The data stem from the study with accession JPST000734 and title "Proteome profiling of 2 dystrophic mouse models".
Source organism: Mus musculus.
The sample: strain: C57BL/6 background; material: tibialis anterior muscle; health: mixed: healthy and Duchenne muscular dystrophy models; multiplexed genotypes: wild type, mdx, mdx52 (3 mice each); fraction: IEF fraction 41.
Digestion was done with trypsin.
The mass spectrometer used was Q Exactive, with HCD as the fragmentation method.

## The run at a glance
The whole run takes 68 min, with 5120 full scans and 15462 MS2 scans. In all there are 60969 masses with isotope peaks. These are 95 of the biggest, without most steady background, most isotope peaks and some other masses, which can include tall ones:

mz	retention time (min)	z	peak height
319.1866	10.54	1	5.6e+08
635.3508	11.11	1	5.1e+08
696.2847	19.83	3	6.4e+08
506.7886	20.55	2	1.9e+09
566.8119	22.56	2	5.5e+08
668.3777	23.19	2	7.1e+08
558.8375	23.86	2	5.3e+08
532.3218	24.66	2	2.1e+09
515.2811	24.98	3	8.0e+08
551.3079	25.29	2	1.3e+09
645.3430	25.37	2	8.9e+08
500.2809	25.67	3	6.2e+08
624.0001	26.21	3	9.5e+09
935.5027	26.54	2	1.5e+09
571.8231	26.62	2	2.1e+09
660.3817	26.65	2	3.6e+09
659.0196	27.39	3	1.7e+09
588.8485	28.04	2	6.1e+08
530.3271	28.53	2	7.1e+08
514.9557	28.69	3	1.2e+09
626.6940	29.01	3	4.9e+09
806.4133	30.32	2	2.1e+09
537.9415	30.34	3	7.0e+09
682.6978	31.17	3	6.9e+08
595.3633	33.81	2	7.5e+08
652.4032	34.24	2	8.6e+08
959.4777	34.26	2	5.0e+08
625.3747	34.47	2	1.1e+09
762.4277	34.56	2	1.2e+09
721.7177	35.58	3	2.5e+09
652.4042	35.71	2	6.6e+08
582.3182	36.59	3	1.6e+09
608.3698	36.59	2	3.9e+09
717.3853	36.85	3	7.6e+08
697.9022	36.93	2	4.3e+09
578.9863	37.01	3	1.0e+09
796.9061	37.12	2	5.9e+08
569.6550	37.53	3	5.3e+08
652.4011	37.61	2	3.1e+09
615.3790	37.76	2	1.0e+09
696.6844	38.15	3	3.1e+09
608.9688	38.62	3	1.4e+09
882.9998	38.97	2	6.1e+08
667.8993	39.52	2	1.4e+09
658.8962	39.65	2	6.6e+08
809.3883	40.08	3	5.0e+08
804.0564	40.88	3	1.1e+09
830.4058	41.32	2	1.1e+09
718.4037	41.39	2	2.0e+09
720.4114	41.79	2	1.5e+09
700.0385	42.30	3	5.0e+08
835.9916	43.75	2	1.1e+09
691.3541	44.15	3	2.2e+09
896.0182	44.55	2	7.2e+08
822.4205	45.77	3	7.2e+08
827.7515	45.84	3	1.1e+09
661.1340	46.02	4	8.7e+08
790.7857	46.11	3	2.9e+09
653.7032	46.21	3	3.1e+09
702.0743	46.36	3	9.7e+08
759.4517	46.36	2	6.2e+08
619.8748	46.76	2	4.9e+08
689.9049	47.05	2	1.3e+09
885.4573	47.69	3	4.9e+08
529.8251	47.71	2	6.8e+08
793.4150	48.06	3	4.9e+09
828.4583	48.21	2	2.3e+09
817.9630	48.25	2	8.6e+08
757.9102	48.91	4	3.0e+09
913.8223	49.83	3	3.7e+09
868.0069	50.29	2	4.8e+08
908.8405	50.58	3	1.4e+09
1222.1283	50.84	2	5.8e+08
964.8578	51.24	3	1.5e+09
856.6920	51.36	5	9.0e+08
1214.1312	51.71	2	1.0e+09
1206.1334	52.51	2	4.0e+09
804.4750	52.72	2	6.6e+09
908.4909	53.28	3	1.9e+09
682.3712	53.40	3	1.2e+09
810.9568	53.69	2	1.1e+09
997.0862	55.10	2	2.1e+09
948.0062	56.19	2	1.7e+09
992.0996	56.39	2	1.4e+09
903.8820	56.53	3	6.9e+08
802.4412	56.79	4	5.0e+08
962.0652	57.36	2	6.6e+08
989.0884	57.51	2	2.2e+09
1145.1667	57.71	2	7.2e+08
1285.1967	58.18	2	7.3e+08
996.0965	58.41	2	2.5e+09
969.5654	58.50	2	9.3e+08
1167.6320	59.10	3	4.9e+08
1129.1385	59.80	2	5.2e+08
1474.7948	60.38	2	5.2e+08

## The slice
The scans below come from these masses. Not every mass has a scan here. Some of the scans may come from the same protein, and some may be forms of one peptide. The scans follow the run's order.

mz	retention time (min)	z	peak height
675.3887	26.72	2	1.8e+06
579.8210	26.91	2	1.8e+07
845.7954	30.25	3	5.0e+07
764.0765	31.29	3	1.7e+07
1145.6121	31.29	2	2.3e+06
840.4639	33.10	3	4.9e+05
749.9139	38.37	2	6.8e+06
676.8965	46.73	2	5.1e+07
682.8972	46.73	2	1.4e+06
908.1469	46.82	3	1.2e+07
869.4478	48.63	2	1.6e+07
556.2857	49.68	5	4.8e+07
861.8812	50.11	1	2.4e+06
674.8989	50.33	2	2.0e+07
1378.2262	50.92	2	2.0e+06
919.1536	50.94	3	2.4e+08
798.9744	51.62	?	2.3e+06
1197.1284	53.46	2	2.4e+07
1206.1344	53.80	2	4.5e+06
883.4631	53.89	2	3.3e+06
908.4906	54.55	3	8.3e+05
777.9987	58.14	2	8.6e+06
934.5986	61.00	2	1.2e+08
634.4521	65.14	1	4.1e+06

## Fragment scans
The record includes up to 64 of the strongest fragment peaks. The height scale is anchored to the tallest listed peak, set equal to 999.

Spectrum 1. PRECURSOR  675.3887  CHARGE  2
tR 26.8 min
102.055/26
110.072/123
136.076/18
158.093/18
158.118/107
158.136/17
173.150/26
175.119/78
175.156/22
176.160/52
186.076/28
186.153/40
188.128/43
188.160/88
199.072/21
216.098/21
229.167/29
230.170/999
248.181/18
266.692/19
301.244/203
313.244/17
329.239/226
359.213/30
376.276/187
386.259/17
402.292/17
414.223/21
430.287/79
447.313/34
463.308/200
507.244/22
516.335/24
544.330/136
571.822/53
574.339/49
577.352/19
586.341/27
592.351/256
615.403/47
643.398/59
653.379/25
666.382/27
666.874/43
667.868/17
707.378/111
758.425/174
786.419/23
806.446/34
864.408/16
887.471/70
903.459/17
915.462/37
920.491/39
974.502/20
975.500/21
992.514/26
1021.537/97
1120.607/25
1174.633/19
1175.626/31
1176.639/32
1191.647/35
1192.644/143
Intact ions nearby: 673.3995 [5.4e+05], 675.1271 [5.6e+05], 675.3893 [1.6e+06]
First choice: [TMT6plex]-VTNVDESK[TMT6plex] (99%)
From: Protein RRP5 homolog (Pdcd11, Q6NS46)
Peaks accounted for: 376.276 [y1], 463.308 [y2], 592.351 [y3], 707.378 [y4], 806.446 [y5], 920.491 [y6], 1021.537 [y7], 329.239 [b1], 430.287 [b2], 544.330 [b3], 643.398 [b4], 758.425 [b5], 887.471 [b6], 974.502 [b7], 574.339 [y3-H2O], 903.459 [y6-NH3], 301.244 [a1], 402.292 [a2], 516.335 [a3], 615.403 [a4], 666.382 [prec-H2O 2+], 666.874 [prec-NH3 2+], 216.098 [int(TN)], 102.055 [immonium E], 230.170 [cleaved tag], 975.500 [b7 iso1]

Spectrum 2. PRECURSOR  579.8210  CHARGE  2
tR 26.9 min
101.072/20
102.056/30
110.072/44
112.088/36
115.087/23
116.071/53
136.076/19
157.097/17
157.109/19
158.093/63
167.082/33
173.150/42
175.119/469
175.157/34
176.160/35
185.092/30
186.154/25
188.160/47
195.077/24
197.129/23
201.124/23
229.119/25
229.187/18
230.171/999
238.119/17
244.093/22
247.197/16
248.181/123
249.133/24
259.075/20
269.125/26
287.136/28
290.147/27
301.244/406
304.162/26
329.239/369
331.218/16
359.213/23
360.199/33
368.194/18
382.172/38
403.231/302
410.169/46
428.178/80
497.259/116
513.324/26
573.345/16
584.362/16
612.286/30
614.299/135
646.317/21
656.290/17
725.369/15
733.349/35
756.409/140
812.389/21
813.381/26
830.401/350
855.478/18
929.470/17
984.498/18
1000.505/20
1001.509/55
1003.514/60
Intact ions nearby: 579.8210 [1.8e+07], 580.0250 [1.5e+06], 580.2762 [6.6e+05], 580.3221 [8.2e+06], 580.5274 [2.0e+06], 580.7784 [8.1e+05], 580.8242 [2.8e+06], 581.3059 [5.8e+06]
First choice: [TMT6plex]-VPSAGDVER (99%)
From: Mitochondrial import receptor subunit TOM34 (Tomm34, Q9CYG7)
Peaks accounted for: 175.119 [y1], 304.162 [y2], 403.231 [y3], 646.317 [y6], 733.349 [y7], 830.401 [y8], 329.239 [b1], 513.324 [b3], 584.362 [b4], 756.409 [b6], 855.478 [b7], 157.109 [y1-H2O], 158.093 [y1-NH3], 287.136 [y2-NH3], 812.389 [y8-H2O], 813.381 [y8-NH3], 301.244 [a1], 157.097 [int(PS-CO)], 167.082 [int(PS-H2O)], 185.092 [int(PS)], 201.124 [int(VE-CO)], 229.119 [int(VE)], 244.093 [int(AGD)], 428.178 [int(PSAGD)], 102.056 [immonium E], 112.088 [immonium R-NH3], 230.171 [cleaved tag]

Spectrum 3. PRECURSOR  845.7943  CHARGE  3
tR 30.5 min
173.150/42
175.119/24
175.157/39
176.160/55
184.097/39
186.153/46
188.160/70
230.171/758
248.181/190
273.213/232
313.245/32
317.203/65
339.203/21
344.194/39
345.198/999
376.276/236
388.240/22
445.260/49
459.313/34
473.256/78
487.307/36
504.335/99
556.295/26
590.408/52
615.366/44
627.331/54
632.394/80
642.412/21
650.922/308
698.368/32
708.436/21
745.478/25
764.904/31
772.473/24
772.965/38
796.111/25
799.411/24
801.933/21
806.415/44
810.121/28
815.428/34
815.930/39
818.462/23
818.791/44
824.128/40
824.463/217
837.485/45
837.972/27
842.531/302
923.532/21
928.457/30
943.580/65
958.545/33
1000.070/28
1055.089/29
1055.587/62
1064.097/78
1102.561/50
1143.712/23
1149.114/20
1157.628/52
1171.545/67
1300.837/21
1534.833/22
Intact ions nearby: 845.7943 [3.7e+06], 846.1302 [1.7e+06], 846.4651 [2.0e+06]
First choice: [TMT6plex]-DQM[Oxidation]AATEQDK[TMT6plex]TPLQQK[TMT6plex] (99%)
From: Sarcoplasmic/endoplasmic reticulum calcium ATPase 1 (Atp2a1, Q8R429)
Peaks accounted for: 376.276 [y1], 504.335 [y2], 632.394 [y3], 745.478 [y4], 842.531 [y5], 943.580 [y6], 1300.837 [y7], 650.922 [y7 2+], 708.436 [y8 2+], 772.473 [y9 2+], 958.545 [y13 2+], 345.198 [b1], 473.256 [b2], 487.307 [y2-NH3], 615.366 [y3-NH3], 642.412 [y7-NH3 2+], 556.295 [b3-CH4SO], 627.331 [b4-CH4SO], 698.368 [b5-CH4SO], 799.411 [b6-CH4SO], 928.457 [b7-CH4SO], 1171.545 [b9-CH4SO], 317.203 [a1], 445.260 [a2], 824.463 [prec-CH4SO 3+], 339.203 [int(PLQ)], 459.313 [int(K[TMT6plex]T)], 230.171 [cleaved tag]

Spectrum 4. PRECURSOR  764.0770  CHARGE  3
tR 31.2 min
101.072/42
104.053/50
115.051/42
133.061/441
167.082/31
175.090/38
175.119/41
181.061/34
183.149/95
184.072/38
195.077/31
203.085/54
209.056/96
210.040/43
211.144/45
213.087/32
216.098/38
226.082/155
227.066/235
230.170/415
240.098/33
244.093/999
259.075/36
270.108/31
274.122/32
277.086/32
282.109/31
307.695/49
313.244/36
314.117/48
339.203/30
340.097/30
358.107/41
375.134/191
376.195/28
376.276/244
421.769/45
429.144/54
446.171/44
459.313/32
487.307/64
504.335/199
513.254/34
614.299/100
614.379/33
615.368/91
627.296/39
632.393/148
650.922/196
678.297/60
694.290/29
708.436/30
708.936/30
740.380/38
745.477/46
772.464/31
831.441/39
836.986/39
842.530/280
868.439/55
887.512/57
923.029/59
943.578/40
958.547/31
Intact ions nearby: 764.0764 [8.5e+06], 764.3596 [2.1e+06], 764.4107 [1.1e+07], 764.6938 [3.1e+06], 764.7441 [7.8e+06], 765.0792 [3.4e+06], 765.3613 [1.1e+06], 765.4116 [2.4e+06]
Relative to scan 3, this peptide measures about 245.15 Da lighter. The peaks in common include scan 3's y3, y4, y5, y6, y7 2+, y8 2+, y9 2+ and y13 2+.
First choice: DQMAATEQDK[TMT6plex]TPLQQK[TMT6plex] (99%)
From: Sarcoplasmic/endoplasmic reticulum calcium ATPase 1 (Atp2a1, Q8R429)
Peaks accounted for: 376.276 [y1], 504.335 [y2], 632.393 [y3], 745.477 [y4], 842.530 [y5], 421.769 [y5 2+], 943.578 [y6], 650.922 [y7 2+], 708.436 [y8 2+], 772.464 [y9 2+], 836.986 [y10 2+], 887.512 [y11 2+], 923.029 [y12 2+], 958.547 [y13 2+], 244.093 [b2], 375.134 [b3], 446.171 [b4], 487.307 [y2-NH3], 614.379 [y3-H2O], 615.368 [y3-NH3], 226.082 [b2-H2O], 227.066 [b2-NH3], 358.107 [b3-NH3], 429.144 [b4-NH3], 216.098 [a2], 175.090 [int(MA-CO)], 183.149 [int(PL-CO)], 203.085 [int(MA)], 211.144 [int(PL)], 274.122 [int(MAA)], 339.203 [int(PLQ)], 459.313 [int(K[TMT6plex]T)], 101.072 [immonium Q], 104.053 [immonium M], 230.170 [cleaved tag], 708.936 [y8 2+ iso1]

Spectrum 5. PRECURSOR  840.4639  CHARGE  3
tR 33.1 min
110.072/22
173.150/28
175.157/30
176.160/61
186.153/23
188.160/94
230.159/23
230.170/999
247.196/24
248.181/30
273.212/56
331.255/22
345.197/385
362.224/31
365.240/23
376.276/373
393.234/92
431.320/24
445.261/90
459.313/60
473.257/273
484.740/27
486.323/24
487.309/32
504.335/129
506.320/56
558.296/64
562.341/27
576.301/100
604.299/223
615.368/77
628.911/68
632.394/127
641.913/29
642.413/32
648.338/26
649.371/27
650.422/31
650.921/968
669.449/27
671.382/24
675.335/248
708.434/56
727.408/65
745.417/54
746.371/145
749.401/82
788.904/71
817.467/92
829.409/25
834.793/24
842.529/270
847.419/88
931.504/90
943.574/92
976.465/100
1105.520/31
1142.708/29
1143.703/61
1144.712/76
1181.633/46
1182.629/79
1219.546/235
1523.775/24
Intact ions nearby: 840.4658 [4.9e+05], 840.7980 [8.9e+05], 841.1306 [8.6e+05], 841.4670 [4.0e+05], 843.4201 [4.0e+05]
Against scan 4, this peptide measures about 229.16 Da heavier. Recurring here: scan 4's y1, y2, y3, y5, y6, y7 2+ and y8 2+. Moved by the same mass: scan 4's b2 to 473.257, b3 to 604.299, b4 to 675.335.
First choice: [TMT6plex]-DQMAATEQDK[TMT6plex]TPLQQK[TMT6plex] (99%)
From: Sarcoplasmic/endoplasmic reticulum calcium ATPase 1 (Atp2a1, Q8R429)
Peaks accounted for: 376.276 [y1], 504.335 [y2], 632.394 [y3], 842.529 [y5], 943.574 [y6], 650.921 [y7 2+], 708.434 [y8 2+], 345.197 [b1], 473.257 [b2], 604.299 [b3], 675.335 [b4], 746.371 [b5], 847.419 [b6], 976.465 [b7], 1219.546 [b9], 788.904 [b10 2+], 486.323 [y2-H2O], 487.309 [y2-NH3], 615.368 [y3-NH3], 641.913 [y7-H2O 2+], 642.413 [y7-NH3 2+], 829.409 [b6-H2O], 445.261 [a2], 576.301 [a3], 834.793 [prec-NH3 3+], 431.320 [int(K[TMT6plex]T-CO)], 459.313 [int(K[TMT6plex]T)], 669.449 [int(K[TMT6plex]TPL)], 230.170 [cleaved tag]

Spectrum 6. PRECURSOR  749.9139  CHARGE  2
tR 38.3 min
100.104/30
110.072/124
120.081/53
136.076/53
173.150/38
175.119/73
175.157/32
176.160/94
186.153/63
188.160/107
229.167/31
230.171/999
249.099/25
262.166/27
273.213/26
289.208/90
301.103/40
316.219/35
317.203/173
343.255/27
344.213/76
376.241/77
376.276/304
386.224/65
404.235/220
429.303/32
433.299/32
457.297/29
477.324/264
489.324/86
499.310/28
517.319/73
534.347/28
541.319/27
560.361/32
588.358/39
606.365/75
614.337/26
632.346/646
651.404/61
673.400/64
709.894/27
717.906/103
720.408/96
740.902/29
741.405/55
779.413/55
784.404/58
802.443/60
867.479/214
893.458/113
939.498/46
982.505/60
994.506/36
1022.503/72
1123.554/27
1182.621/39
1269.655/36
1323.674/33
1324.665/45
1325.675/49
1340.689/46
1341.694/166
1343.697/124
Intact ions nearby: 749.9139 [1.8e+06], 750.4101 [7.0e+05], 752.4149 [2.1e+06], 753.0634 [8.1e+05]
First choice: [TMT6plex]-SSLDFNETK[TMT6plex] (99%)
From: Sarcoplasmic/endoplasmic reticulum calcium ATPase 1 (Atp2a1, Q8R429)
Peaks accounted for: 376.276 [y1], 477.324 [y2], 606.365 [y3], 720.408 [y4], 867.479 [y5], 982.505 [y6], 1182.621 [y8], 317.203 [b1], 404.235 [b2], 517.319 [b3], 632.346 [b4], 779.413 [b5], 893.458 [b6], 1022.503 [b7], 1123.554 [b8], 588.358 [y3-H2O], 386.224 [b2-H2O], 499.310 [b3-H2O], 614.337 [b4-H2O], 289.208 [a1], 376.241 [a2], 489.324 [a3], 994.506 [a7], 740.902 [prec-H2O 2+], 741.405 [prec-NH3 2+], 120.081 [immonium F], 230.171 [cleaved tag]

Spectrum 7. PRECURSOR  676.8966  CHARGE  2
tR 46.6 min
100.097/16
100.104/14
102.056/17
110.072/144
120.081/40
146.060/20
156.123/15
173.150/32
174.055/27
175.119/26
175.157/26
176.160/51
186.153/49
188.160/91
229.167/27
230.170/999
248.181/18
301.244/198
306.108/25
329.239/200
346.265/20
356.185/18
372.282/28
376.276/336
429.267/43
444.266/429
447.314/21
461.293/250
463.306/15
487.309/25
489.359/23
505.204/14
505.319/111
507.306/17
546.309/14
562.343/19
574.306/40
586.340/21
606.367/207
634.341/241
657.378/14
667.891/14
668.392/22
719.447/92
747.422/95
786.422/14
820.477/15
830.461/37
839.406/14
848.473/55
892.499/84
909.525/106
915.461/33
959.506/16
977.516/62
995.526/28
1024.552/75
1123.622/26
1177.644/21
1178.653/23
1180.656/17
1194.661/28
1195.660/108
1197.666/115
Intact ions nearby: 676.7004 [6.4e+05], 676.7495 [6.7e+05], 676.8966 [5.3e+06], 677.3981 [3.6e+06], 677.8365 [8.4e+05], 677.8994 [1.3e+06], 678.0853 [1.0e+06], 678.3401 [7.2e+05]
First choice: [TMT6plex]-VDW[Trp->Kynurenin]LTEK[TMT6plex] (90%)
From: Eukaryotic initiation factor 4A-I (Eif4a1, P60843) (or a close relative)
Peaks accounted for: 376.276 [y1], 505.319 [y2], 606.367 [y3], 719.447 [y4], 909.525 [y5], 1024.552 [y6], 329.239 [b1], 444.266 [b2], 634.341 [b3], 747.422 [b4], 848.473 [b5], 977.516 [b6], 487.309 [y2-H2O], 892.499 [y5-NH3], 830.461 [b5-H2O], 959.506 [b6-H2O], 301.244 [a1], 820.477 [a5], 667.891 [prec-H2O 2+], 306.108 [int(DW[Trp->Kynurenin])], 102.056 [immonium E], 230.170 [cleaved tag], 668.392 [prec-H2O 2+ iso1]

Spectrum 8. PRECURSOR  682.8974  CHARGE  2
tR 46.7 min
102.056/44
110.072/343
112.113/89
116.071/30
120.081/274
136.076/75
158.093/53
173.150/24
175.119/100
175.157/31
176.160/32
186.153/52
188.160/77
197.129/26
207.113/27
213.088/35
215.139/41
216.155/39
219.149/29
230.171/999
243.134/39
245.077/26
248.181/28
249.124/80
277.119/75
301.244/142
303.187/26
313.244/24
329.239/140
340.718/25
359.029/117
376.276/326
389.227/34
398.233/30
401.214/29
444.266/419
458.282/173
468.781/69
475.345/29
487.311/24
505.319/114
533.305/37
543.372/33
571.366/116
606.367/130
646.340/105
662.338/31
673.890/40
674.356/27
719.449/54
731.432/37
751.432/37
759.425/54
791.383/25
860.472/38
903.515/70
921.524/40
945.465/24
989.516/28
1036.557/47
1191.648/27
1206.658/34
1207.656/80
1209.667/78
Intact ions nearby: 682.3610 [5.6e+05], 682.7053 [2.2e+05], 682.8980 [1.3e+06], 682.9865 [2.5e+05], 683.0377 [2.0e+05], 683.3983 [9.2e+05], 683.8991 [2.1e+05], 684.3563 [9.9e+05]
Relative to scan 7, this peptide measures about 12.00 Da heavier. Recurring here: that scan's b1, b2, y1, y2, y3 and y4. Shifted by that mass: scan 7's b3 to 646.340, b4 to 759.425, b5 to 860.472, b6 to 989.516, y5 to 921.524.
First choice: [TMT6plex]-VDW[Oxidation]LTEK[TMT6plex] (90%)
From: Eukaryotic initiation factor 4A-I (Eif4a1, P60843) (or a close relative)
Peaks accounted for: 376.276 [y1], 505.319 [y2], 606.367 [y3], 719.449 [y4], 921.524 [y5], 1036.557 [y6], 329.239 [b1], 444.266 [b2], 646.340 [b3], 759.425 [b4], 860.472 [b5], 989.516 [b6], 487.311 [y2-H2O], 903.515 [y5-H2O], 301.244 [a1], 731.432 [a4], 673.890 [prec-H2O 2+], 102.056 [immonium E], 230.171 [cleaved tag]

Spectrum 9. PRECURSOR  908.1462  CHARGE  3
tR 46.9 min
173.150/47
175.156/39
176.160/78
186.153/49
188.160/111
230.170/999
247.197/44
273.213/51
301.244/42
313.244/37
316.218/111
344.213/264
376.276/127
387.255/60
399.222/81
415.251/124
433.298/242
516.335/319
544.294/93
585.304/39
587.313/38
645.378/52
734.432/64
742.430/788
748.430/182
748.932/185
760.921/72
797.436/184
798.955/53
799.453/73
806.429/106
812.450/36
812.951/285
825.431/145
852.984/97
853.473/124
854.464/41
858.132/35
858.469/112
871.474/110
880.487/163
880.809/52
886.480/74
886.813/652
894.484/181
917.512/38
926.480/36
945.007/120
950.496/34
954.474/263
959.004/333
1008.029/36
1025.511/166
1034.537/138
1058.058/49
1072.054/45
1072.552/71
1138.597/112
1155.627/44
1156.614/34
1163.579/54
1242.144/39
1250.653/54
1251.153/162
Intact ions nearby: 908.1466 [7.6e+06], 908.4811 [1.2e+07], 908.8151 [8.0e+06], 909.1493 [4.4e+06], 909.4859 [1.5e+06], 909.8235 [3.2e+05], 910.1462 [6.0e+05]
First choice: [TMT6plex]-NAEN[Ammonia-loss]AIEALK[TMT6plex]EYEPEM[Oxidation]GK[TMT6plex] (70%)
From: Sarcoplasmic/endoplasmic reticulum calcium ATPase 1 (Atp2a1, Q8R429) (or a close relative), if the peptide is right
Peaks accounted for: 376.276 [y1], 433.298 [y2], 806.429 [y5], 344.213 [b1], 415.251 [b2], 544.294 [b3], 825.431 [b6], 954.474 [b7], 1025.511 [b8], 1138.597 [b9], 748.430 [b10 2+], 812.951 [b11 2+], 894.484 [b12 2+], 959.004 [b13 2+], 1072.054 [b15 2+], 516.335 [y3-CH4SO], 645.378 [y4-CH4SO], 742.430 [y5-CH4SO], 871.474 [y6-CH4SO], 1034.537 [y7-CH4SO], 1163.579 [y8-CH4SO], 950.496 [b13-NH3 2+], 316.218 [a1], 387.255 [a2], 797.436 [a6], 926.480 [a7], 886.813 [prec-CH4SO 3+], 230.170 [cleaved tag], 748.932 [b10 2+ iso1], 1072.552 [b15 2+ iso1]

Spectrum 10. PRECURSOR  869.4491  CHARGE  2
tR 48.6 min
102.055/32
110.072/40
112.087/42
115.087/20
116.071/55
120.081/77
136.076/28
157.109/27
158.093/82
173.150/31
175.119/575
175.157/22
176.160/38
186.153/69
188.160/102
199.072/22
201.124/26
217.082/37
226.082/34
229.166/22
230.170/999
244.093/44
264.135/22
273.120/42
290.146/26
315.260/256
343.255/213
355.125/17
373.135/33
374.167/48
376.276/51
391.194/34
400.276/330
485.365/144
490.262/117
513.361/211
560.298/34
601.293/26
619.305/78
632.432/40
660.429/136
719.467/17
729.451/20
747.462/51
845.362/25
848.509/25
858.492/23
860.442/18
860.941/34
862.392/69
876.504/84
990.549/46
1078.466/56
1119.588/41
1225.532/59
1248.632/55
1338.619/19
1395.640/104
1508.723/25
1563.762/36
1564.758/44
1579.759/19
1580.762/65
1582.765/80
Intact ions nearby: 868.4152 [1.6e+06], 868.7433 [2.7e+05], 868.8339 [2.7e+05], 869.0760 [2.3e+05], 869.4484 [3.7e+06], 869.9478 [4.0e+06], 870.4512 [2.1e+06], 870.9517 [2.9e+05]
First choice: [TMT6plex]-IGIFSENEEVTDR (99%)
From: Sarcoplasmic/endoplasmic reticulum calcium ATPase 1 (Atp2a1, Q8R429)
Peaks accounted for: 175.119 [y1], 290.146 [y2], 391.194 [y3], 490.262 [y4], 619.305 [y5], 862.392 [y7], 1078.466 [y9], 1225.532 [y10], 1338.619 [y11], 1395.640 [y12], 343.255 [b1], 400.276 [b2], 513.361 [b3], 660.429 [b4], 747.462 [b5], 876.504 [b6], 990.549 [b7], 1119.588 [b8], 1248.632 [b9], 1563.762 [b12], 157.109 [y1-H2O], 158.093 [y1-NH3], 273.120 [y2-NH3], 374.167 [y3-NH3], 601.293 [y5-H2O], 845.362 [y7-NH3], 729.451 [b5-H2O], 858.492 [b6-H2O], 315.260 [a1], 485.365 [a3], 632.432 [a4], 719.467 [a5], 848.509 [a6], 860.442 [prec-H2O 2+], 860.941 [prec-NH3 2+], 199.072 [int(SE-H2O)], 201.124 [int(VT)], 217.082 [int(SE)], 226.082 [int(EN-H2O)], 244.093 [int(EN)], 355.125 [int(ENE-H2O)], 373.135 [int(ENE)], 102.055 [immonium E], 112.087 [immonium R-NH3], 120.081 [immonium F], 230.170 [cleaved tag], 1564.758 [b12 iso1]

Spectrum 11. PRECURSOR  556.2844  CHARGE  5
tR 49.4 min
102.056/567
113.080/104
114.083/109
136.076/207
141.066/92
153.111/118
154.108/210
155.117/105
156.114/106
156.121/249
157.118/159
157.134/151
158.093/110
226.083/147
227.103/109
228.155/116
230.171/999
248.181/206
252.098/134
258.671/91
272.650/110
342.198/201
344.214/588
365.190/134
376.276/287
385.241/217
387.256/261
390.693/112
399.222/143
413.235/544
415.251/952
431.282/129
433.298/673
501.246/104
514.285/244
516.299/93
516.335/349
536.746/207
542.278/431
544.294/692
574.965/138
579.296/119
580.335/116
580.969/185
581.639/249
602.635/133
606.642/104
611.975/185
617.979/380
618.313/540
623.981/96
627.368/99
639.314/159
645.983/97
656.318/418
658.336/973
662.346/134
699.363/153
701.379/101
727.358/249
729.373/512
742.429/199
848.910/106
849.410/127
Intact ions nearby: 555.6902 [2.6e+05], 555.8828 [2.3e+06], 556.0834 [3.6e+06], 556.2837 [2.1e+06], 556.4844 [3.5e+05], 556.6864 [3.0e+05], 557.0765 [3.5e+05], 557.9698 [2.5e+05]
First choice: [TMT6plex]-NAENAIEALK[TMT6plex]EYEPEM[Oxidation]GK[TMT6plex] + a calcium ion in place of two protons (+37.947 Da) (site open) (90%)
From: Sarcoplasmic/endoplasmic reticulum calcium ATPase 1 (Atp2a1, Q8R429) (or a close relative)
Peaks accounted for: 376.276 [y1], 433.298 [y2], 580.335 [y3], 579.296 [y10 3+], 645.983 [y12 3+], 344.214 [b1], 415.251 [b2], 544.294 [b3], 658.336 [b4], 729.373 [b5], 516.335 [y3-CH4SO], 742.429 [y5-CH4SO], 387.256 [a2], 516.299 [a3], 701.379 [a5], 102.056 [immonium E], 136.076 [immonium Y], 230.171 [cleaved tag]

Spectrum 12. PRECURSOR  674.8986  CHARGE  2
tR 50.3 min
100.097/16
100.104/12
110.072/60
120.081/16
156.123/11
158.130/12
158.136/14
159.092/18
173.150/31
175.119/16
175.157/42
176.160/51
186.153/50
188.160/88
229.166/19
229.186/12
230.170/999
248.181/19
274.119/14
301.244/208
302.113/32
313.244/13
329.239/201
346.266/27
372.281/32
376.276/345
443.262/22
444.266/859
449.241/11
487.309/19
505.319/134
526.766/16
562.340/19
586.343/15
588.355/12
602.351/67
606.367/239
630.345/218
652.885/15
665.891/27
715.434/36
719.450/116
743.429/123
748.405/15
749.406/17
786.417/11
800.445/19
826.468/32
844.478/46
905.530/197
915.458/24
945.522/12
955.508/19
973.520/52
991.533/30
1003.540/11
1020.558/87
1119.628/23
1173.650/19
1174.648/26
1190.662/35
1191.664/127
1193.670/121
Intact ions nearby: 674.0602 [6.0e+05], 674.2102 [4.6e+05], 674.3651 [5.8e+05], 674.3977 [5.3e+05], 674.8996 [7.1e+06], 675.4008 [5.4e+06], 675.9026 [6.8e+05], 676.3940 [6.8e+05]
Against scan 7, this peptide measures about 4.00 Da lighter. The peaks in common include scan 7's b1, b2, y1, y2, y3 and y4. Moved by the same mass: that scan's b3 to 630.345, b4 to 743.429, b5 to 844.478, b6 to 973.520, y5 to 905.530.
First choice: [TMT6plex]-VDWLTEK[TMT6plex] (99%)
From: Eukaryotic initiation factor 4A-I (Eif4a1, P60843) (or a close relative)
Peaks accounted for: 376.276 [y1], 505.319 [y2], 606.367 [y3], 719.450 [y4], 905.530 [y5], 1020.558 [y6], 329.239 [b1], 444.266 [b2], 630.345 [b3], 743.429 [b4], 844.478 [b5], 973.520 [b6], 487.309 [y2-H2O], 588.355 [y3-H2O], 1003.540 [y6-NH3], 826.468 [b5-H2O], 955.508 [b6-H2O], 301.244 [a1], 602.351 [a3], 715.434 [a4], 945.522 [a6], 665.891 [prec-H2O 2+], 274.119 [int(DW-CO)], 302.113 [int(DW)], 159.092 [immonium W], 230.170 [cleaved tag]

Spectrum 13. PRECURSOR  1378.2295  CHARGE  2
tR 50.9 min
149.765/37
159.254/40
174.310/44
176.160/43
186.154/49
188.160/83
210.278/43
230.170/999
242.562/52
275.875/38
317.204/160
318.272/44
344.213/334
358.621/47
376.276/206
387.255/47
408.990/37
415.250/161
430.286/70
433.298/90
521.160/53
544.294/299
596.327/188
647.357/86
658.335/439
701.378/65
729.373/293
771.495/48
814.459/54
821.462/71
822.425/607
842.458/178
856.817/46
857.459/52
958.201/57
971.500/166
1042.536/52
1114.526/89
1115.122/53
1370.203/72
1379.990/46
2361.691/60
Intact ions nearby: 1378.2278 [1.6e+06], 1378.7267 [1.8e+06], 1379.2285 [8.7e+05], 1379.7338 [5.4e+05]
Compared with scan 11, this peptide measures about 21.94 Da lighter. Shared peaks include that scan's b1, b2, b3, b4, b5, y1 and y2.
First choice: [TMT6plex]-NAENAIEALK[TMT6plex]EYEPEM[Dioxidation]GK[TMT6plex] (90%)
From: Sarcoplasmic/endoplasmic reticulum calcium ATPase 1 (Atp2a1, Q8R429) (or a close relative)
Peaks accounted for: 376.276 [y1], 433.298 [y2], 596.327 [y3], 822.425 [y5], 1114.526 [y7], 857.459 [y10 2+], 344.213 [b1], 415.250 [b2], 544.294 [b3], 658.335 [b4], 729.373 [b5], 842.458 [b6], 971.500 [b7], 1042.536 [b8], 821.462 [b11 2+], 387.255 [a2], 701.378 [a5], 814.459 [a6], 230.170 [cleaved tag]

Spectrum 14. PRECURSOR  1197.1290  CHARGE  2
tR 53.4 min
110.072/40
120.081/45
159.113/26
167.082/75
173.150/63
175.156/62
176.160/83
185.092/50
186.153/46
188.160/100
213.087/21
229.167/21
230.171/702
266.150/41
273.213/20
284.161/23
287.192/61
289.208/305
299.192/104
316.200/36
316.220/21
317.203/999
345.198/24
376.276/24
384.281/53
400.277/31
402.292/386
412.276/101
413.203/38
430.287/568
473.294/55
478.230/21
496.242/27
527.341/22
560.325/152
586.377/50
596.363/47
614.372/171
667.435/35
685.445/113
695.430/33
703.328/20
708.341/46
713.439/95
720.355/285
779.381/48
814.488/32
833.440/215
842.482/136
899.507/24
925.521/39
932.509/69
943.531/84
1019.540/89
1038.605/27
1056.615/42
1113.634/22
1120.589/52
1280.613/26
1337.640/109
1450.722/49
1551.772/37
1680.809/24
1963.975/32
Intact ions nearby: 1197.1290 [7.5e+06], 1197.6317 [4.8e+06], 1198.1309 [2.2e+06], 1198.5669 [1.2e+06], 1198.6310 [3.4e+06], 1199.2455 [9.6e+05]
First choice: [TMT6plex]-SLPSVETLGC[Carbamidomethyl]TSVIC[Carbamidomethyl]SD[Dehydrated]K[TMT6plex] (90%)
From: Sarcoplasmic/endoplasmic reticulum calcium ATPase 1 (Atp2a1, Q8R429) (or a close relative)
Peaks accounted for: 376.276 [y1], 473.294 [y2], 560.325 [y3], 720.355 [y4], 833.440 [y5], 932.509 [y6], 1019.540 [y7], 1120.589 [y8], 1280.613 [y9], 1337.640 [y10], 1450.722 [y11], 1551.772 [y12], 1680.809 [y13], 1963.975 [y16], 317.203 [b1], 430.287 [b2], 527.341 [b3], 614.372 [b4], 713.439 [b5], 842.482 [b6], 943.531 [b7], 1056.615 [b8], 1113.634 [b9], 703.328 [y4-NH3], 412.276 [b2-H2O], 596.363 [b4-H2O], 695.430 [b5-H2O], 925.521 [b7-H2O], 1038.605 [b8-H2O], 289.208 [a1], 402.292 [a2], 586.377 [a4], 685.445 [a5], 814.488 [a6], 167.082 [int(PS-H2O)], 185.092 [int(PS)], 266.150 [int(PSV-H2O)], 284.161 [int(PSV)], 413.203 [int(PSVE)], 230.171 [cleaved tag]

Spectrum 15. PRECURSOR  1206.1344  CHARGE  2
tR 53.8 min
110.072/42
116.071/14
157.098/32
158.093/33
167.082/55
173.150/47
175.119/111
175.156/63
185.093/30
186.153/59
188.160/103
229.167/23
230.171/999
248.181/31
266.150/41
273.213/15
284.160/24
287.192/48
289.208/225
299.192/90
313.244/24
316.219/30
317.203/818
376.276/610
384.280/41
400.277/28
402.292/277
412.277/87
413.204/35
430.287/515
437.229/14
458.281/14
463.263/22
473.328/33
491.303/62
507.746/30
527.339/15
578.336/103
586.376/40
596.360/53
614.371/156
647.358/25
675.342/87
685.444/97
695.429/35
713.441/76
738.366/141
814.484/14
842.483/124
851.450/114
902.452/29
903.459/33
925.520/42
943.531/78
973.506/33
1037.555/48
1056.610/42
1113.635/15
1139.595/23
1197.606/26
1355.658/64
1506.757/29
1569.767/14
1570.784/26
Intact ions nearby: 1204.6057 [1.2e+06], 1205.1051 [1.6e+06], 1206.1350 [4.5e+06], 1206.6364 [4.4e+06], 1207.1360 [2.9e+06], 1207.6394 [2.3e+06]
Compared with scan 14, the neutral mass is about 18.01 Da heavier. The peaks in common include that scan's b3, b4, b5, b6, b7, b8, b9 and y1. Moved by the same mass: scan 14's y2 to 491.303, y3 to 578.336, y4 to 738.366, y5 to 851.450, y7 to 1037.555.
First choice: [TMT6plex]-SLPSVETLGC[Carbamidomethyl]TSVIC[Carbamidomethyl]SDK[TMT6plex] (99%)
From: Sarcoplasmic/endoplasmic reticulum calcium ATPase 1 (Atp2a1, Q8R429) (or a close relative)
Peaks accounted for: 376.276 [y1], 491.303 [y2], 578.336 [y3], 738.366 [y4], 851.450 [y5], 1037.555 [y7], 1355.658 [y10], 317.203 [b1], 430.287 [b2], 527.339 [b3], 614.371 [b4], 713.441 [b5], 842.483 [b6], 943.531 [b7], 1056.610 [b8], 1113.635 [b9], 412.277 [b2-H2O], 596.360 [b4-H2O], 695.429 [b5-H2O], 925.520 [b7-H2O], 289.208 [a1], 402.292 [a2], 586.376 [a4], 685.444 [a5], 814.484 [a6], 157.098 [int(PS-CO)], 167.082 [int(PS-H2O)], 185.093 [int(PS)], 266.150 [int(PSV-H2O)], 284.160 [int(PSV)], 413.204 [int(PSVE)], 230.171 [cleaved tag]

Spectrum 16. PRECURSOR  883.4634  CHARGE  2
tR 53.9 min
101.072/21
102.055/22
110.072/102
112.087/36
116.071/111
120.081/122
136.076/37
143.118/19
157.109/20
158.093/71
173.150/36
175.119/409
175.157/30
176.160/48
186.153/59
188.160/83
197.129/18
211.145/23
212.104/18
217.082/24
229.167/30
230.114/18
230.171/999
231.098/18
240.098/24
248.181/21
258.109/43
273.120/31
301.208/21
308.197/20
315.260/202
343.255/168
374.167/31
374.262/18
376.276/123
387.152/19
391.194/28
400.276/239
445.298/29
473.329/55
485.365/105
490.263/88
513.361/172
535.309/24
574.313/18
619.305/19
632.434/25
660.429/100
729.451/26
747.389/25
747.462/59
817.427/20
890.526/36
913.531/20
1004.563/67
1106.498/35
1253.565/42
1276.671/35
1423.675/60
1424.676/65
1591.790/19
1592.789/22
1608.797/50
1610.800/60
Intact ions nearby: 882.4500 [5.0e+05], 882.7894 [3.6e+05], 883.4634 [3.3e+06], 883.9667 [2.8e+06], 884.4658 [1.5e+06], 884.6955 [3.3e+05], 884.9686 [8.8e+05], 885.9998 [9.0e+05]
Against scan 10, this peptide measures about 28.03 Da heavier. The peaks in common include scan 10's b2, b3, b4, b5, y1, y3, y4 and y5. Moved by the same mass: scan 10's b9 to 1276.671, y9 to 1106.498, y10 to 1253.565, y12 to 1423.675.
First choice: [TMT6plex]-IGIFSE[Methyl]NE[Methyl]EVTDR (90%)
From: Sarcoplasmic/endoplasmic reticulum calcium ATPase 1 (Atp2a1, Q8R429)
Peaks accounted for: 175.119 [y1], 391.194 [y3], 490.263 [y4], 619.305 [y5], 1106.498 [y9], 1253.565 [y10], 1423.675 [y12], 343.255 [b1], 400.276 [b2], 513.361 [b3], 660.429 [b4], 747.462 [b5], 890.526 [b6], 1004.563 [b7], 1276.671 [b9], 157.109 [y1-H2O], 158.093 [y1-NH3], 273.120 [y2-NH3], 374.167 [y3-NH3], 729.451 [b5-H2O], 315.260 [a1], 485.365 [a3], 632.434 [a4], 217.082 [int(TD)], 230.114 [int(E[Methyl]N-CO)], 231.098 [int(SE[Methyl])], 240.098 [int(E[Methyl]N-H2O)], 258.109 [int(E[Methyl]N)], 387.152 [int(NE[Methyl]E)], 102.055 [immonium E], 112.087 [immonium R-NH3], 120.081 [immonium F], 230.171 [cleaved tag], 1424.676 [y12 iso1]

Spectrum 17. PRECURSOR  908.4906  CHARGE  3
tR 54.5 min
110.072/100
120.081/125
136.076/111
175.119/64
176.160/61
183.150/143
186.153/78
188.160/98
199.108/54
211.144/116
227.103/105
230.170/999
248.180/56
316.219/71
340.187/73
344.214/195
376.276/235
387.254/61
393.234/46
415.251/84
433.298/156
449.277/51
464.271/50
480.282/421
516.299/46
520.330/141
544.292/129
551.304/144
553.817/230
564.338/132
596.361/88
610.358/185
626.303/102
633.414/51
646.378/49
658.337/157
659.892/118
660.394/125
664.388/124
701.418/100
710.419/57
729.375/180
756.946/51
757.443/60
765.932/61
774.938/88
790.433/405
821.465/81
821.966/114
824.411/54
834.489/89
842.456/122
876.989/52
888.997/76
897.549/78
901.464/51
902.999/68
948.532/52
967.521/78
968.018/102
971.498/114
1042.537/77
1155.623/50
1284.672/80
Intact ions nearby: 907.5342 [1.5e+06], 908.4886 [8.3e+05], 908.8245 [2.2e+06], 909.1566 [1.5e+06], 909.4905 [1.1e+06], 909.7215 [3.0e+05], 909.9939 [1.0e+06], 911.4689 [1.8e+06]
Compared with scan 13, this peptide measures about 31.99 Da lighter. Recurring here: that scan's b4, b5, b6, b7, b8, b11 2+, y1 and y2. Shifted by that mass: scan 13's y3 to 564.338, y5 to 790.433.
First choice: [TMT6plex]-NAENAIEALK[TMT6plex]EYEPEMGK[TMT6plex] (99%)
From: Sarcoplasmic/endoplasmic reticulum calcium ATPase 1 (Atp2a1, Q8R429) (or a close relative)
Peaks accounted for: 376.276 [y1], 433.298 [y2], 564.338 [y3], 790.433 [y5], 876.989 [y11 2+], 344.214 [b1], 415.251 [b2], 544.292 [b3], 658.337 [b4], 729.375 [b5], 842.456 [b6], 971.498 [b7], 1042.537 [b8], 1155.623 [b9], 756.946 [b10 2+], 821.465 [b11 2+], 902.999 [b12 2+], 967.521 [b13 2+], 901.464 [y6-H2O], 316.219 [a1], 387.254 [a2], 516.299 [a3], 136.076 [immonium Y], 230.170 [cleaved tag], 757.443 [b10 2+ iso1], 821.966 [b11 2+ iso1], 968.018 [b13 2+ iso1]

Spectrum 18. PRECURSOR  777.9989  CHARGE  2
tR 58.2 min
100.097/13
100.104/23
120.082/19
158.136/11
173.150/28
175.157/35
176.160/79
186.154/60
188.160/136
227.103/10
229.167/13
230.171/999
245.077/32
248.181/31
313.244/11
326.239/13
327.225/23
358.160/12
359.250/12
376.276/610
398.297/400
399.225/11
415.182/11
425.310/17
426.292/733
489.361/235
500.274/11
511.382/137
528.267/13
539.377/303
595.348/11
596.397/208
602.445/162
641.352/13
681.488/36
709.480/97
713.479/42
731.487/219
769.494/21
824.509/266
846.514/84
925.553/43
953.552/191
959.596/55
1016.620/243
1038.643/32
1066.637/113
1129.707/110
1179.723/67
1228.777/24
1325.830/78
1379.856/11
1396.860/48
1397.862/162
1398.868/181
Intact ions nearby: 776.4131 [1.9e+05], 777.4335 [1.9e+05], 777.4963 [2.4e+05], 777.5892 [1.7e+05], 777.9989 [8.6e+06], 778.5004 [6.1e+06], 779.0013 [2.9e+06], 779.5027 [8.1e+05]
First choice: [TMT6plex]-PVIGLDELLK[TMT6plex] (99%)
From: Sarcoplasmic/endoplasmic reticulum calcium ATPase 1 (Atp2a1, Q8R429)
Peaks accounted for: 376.276 [y1], 489.361 [y2], 602.445 [y3], 731.487 [y4], 846.514 [y5], 959.596 [y6], 1016.620 [y7], 1129.707 [y8], 1228.777 [y9], 327.225 [b1], 426.292 [b2], 539.377 [b3], 596.397 [b4], 709.480 [b5], 824.509 [b6], 953.552 [b7], 1066.637 [b8], 1179.723 [b9], 359.250 [y1-NH3], 713.479 [y4-H2O], 398.297 [a2], 511.382 [a3], 681.488 [a5], 925.553 [a7], 1038.643 [a8], 245.077 [int(DE)], 358.160 [int(LDE)], 399.225 [int(IGLD)], 415.182 [int(GLDE)], 230.171 [cleaved tag]

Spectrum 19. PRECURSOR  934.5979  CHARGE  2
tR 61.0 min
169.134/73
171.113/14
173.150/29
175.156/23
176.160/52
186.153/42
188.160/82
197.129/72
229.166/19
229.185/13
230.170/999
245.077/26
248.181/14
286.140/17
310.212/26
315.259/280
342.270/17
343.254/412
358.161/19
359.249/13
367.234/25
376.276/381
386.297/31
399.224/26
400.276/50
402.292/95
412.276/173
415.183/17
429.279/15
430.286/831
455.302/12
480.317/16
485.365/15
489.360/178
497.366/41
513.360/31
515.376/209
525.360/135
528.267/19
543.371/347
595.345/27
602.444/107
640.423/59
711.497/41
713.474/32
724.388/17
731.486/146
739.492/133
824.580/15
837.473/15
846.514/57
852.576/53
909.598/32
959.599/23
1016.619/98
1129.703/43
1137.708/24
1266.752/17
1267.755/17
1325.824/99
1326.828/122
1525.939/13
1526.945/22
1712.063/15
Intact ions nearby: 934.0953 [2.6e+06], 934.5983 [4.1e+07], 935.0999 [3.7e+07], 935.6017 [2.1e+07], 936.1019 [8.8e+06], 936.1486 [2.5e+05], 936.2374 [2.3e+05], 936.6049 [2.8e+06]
Compared with scan 18, this peptide measures about 313.20 Da heavier. Shared peaks include scan 18's y1, y2, y3, y4, y5, y6, y7 and y8. Moved by the same mass: that scan's b1 to 640.423 (b4 here), b2 to 739.492 (b5 here), b3 to 852.576 (b6 here), b4 to 909.598 (b7 here), b6 to 1137.708 (b9 here).
First choice: [TMT6plex]-ISLPVIGLDELLK[TMT6plex] (99%)
From: Sarcoplasmic/endoplasmic reticulum calcium ATPase 1 (Atp2a1, Q8R429)
Peaks accounted for: 376.276 [y1], 489.360 [y2], 602.444 [y3], 731.486 [y4], 846.514 [y5], 959.599 [y6], 1016.619 [y7], 1129.703 [y8], 1325.824 [y10], 1525.939 [y12], 343.254 [b1], 430.286 [b2], 543.371 [b3], 640.423 [b4], 739.492 [b5], 852.576 [b6], 909.598 [b7], 1137.708 [b9], 1266.752 [b10], 359.249 [y1-NH3], 713.474 [y4-H2O], 412.276 [b2-H2O], 525.360 [b3-H2O], 315.259 [a1], 402.292 [a2], 515.376 [a3], 711.497 [a5], 824.580 [a6], 169.134 [int(PV-CO)], 171.113 [int(IG)], 197.129 [int(PV)], 245.077 [int(DE)], 286.140 [int(GLD)], 310.212 [int(LPV)], 358.161 [int(LDE)], 367.234 [int(PVIG)], 399.224 [int(IGLD)], 415.183 [int(GLDE)], 480.317 [int(PVIGL)], 595.345 [int(PVIGLD)], 230.170 [cleaved tag], 1267.755 [b10 iso1], 1326.828 [y10 iso1], 1526.945 [y12 iso1]

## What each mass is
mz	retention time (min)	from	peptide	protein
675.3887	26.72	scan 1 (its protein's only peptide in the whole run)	[TMT6plex]-VTNVDESK[TMT6plex]	Pdcd11 (rests on one peptide)
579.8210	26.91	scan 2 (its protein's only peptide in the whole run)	[TMT6plex]-VPSAGDVER	Tomm34 (rests on one peptide)
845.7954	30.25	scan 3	[TMT6plex]-DQM[Oxidation]AATEQDK[TMT6plex]TPLQQK[TMT6plex]	Atp2a1
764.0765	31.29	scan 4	DQMAATEQDK[TMT6plex]TPLQQK[TMT6plex]	Atp2a1
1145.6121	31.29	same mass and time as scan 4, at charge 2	DQMAATEQDK[TMT6plex]TPLQQK[TMT6plex]	Atp2a1
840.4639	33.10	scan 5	[TMT6plex]-DQMAATEQDK[TMT6plex]TPLQQK[TMT6plex]	Atp2a1
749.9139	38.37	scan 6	[TMT6plex]-SSLDFNETK[TMT6plex]	Atp2a1
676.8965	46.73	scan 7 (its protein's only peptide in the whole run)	[TMT6plex]-VDW[Trp->Kynurenin]LTEK[TMT6plex]	Eif4a1 (or a close relative) (rests on one peptide)
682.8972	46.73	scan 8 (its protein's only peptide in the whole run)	[TMT6plex]-VDW[Oxidation]LTEK[TMT6plex]	Eif4a1 (or a close relative) (rests on one peptide)
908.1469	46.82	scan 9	[TMT6plex]-NAEN[Ammonia-loss]AIEALK[TMT6plex]EYEPEM[Oxidation]GK[TMT6plex] (uncertain)	Atp2a1 (or a close relative), if the peptide is right
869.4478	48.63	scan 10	[TMT6plex]-IGIFSENEEVTDR	Atp2a1
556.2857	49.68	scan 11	[TMT6plex]-NAENAIEALK[TMT6plex]EYEPEM[Oxidation]GK[TMT6plex] and a calcium ion in place of two protons (+37.947 Da), position not fixed by the fragments	Atp2a1 (or a close relative)
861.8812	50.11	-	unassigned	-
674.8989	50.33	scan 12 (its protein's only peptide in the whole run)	[TMT6plex]-VDWLTEK[TMT6plex]	Eif4a1 (or a close relative) (rests on one peptide)
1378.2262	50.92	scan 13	[TMT6plex]-NAENAIEALK[TMT6plex]EYEPEM[Dioxidation]GK[TMT6plex]	Atp2a1 (or a close relative)
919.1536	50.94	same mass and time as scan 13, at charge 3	[TMT6plex]-NAENAIEALK[TMT6plex]EYEPEM[Dioxidation]GK[TMT6plex]	Atp2a1 (or a close relative)
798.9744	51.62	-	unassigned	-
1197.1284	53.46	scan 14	[TMT6plex]-SLPSVETLGC[Carbamidomethyl]TSVIC[Carbamidomethyl]SD[Dehydrated]K[TMT6plex]	Atp2a1 (or a close relative)
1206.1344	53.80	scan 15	[TMT6plex]-SLPSVETLGC[Carbamidomethyl]TSVIC[Carbamidomethyl]SDK[TMT6plex]	Atp2a1 (or a close relative)
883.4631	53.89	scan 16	[TMT6plex]-IGIFSE[Methyl]NE[Methyl]EVTDR	Atp2a1
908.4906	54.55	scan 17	[TMT6plex]-NAENAIEALK[TMT6plex]EYEPEMGK[TMT6plex]	Atp2a1 (or a close relative)
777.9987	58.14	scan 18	[TMT6plex]-PVIGLDELLK[TMT6plex]	Atp2a1
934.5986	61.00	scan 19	[TMT6plex]-ISLPVIGLDELLK[TMT6plex]	Atp2a1
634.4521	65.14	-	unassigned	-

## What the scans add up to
- Scans 3, 4, 5, 6, 10, 11, 13, 14, 15, 16, 17, 18 and 19: 7 peptides of Sarcoplasmic/endoplasmic reticulum calcium ATPase 1 (Atp2a1, Q8R429). These scans cover residues 111-128, 237-252, 335-352, 423-431, 639-651 and 973-985 of its 994 residues. 2 of the peptides could also come from a close relative. Scan 9 may belong here too.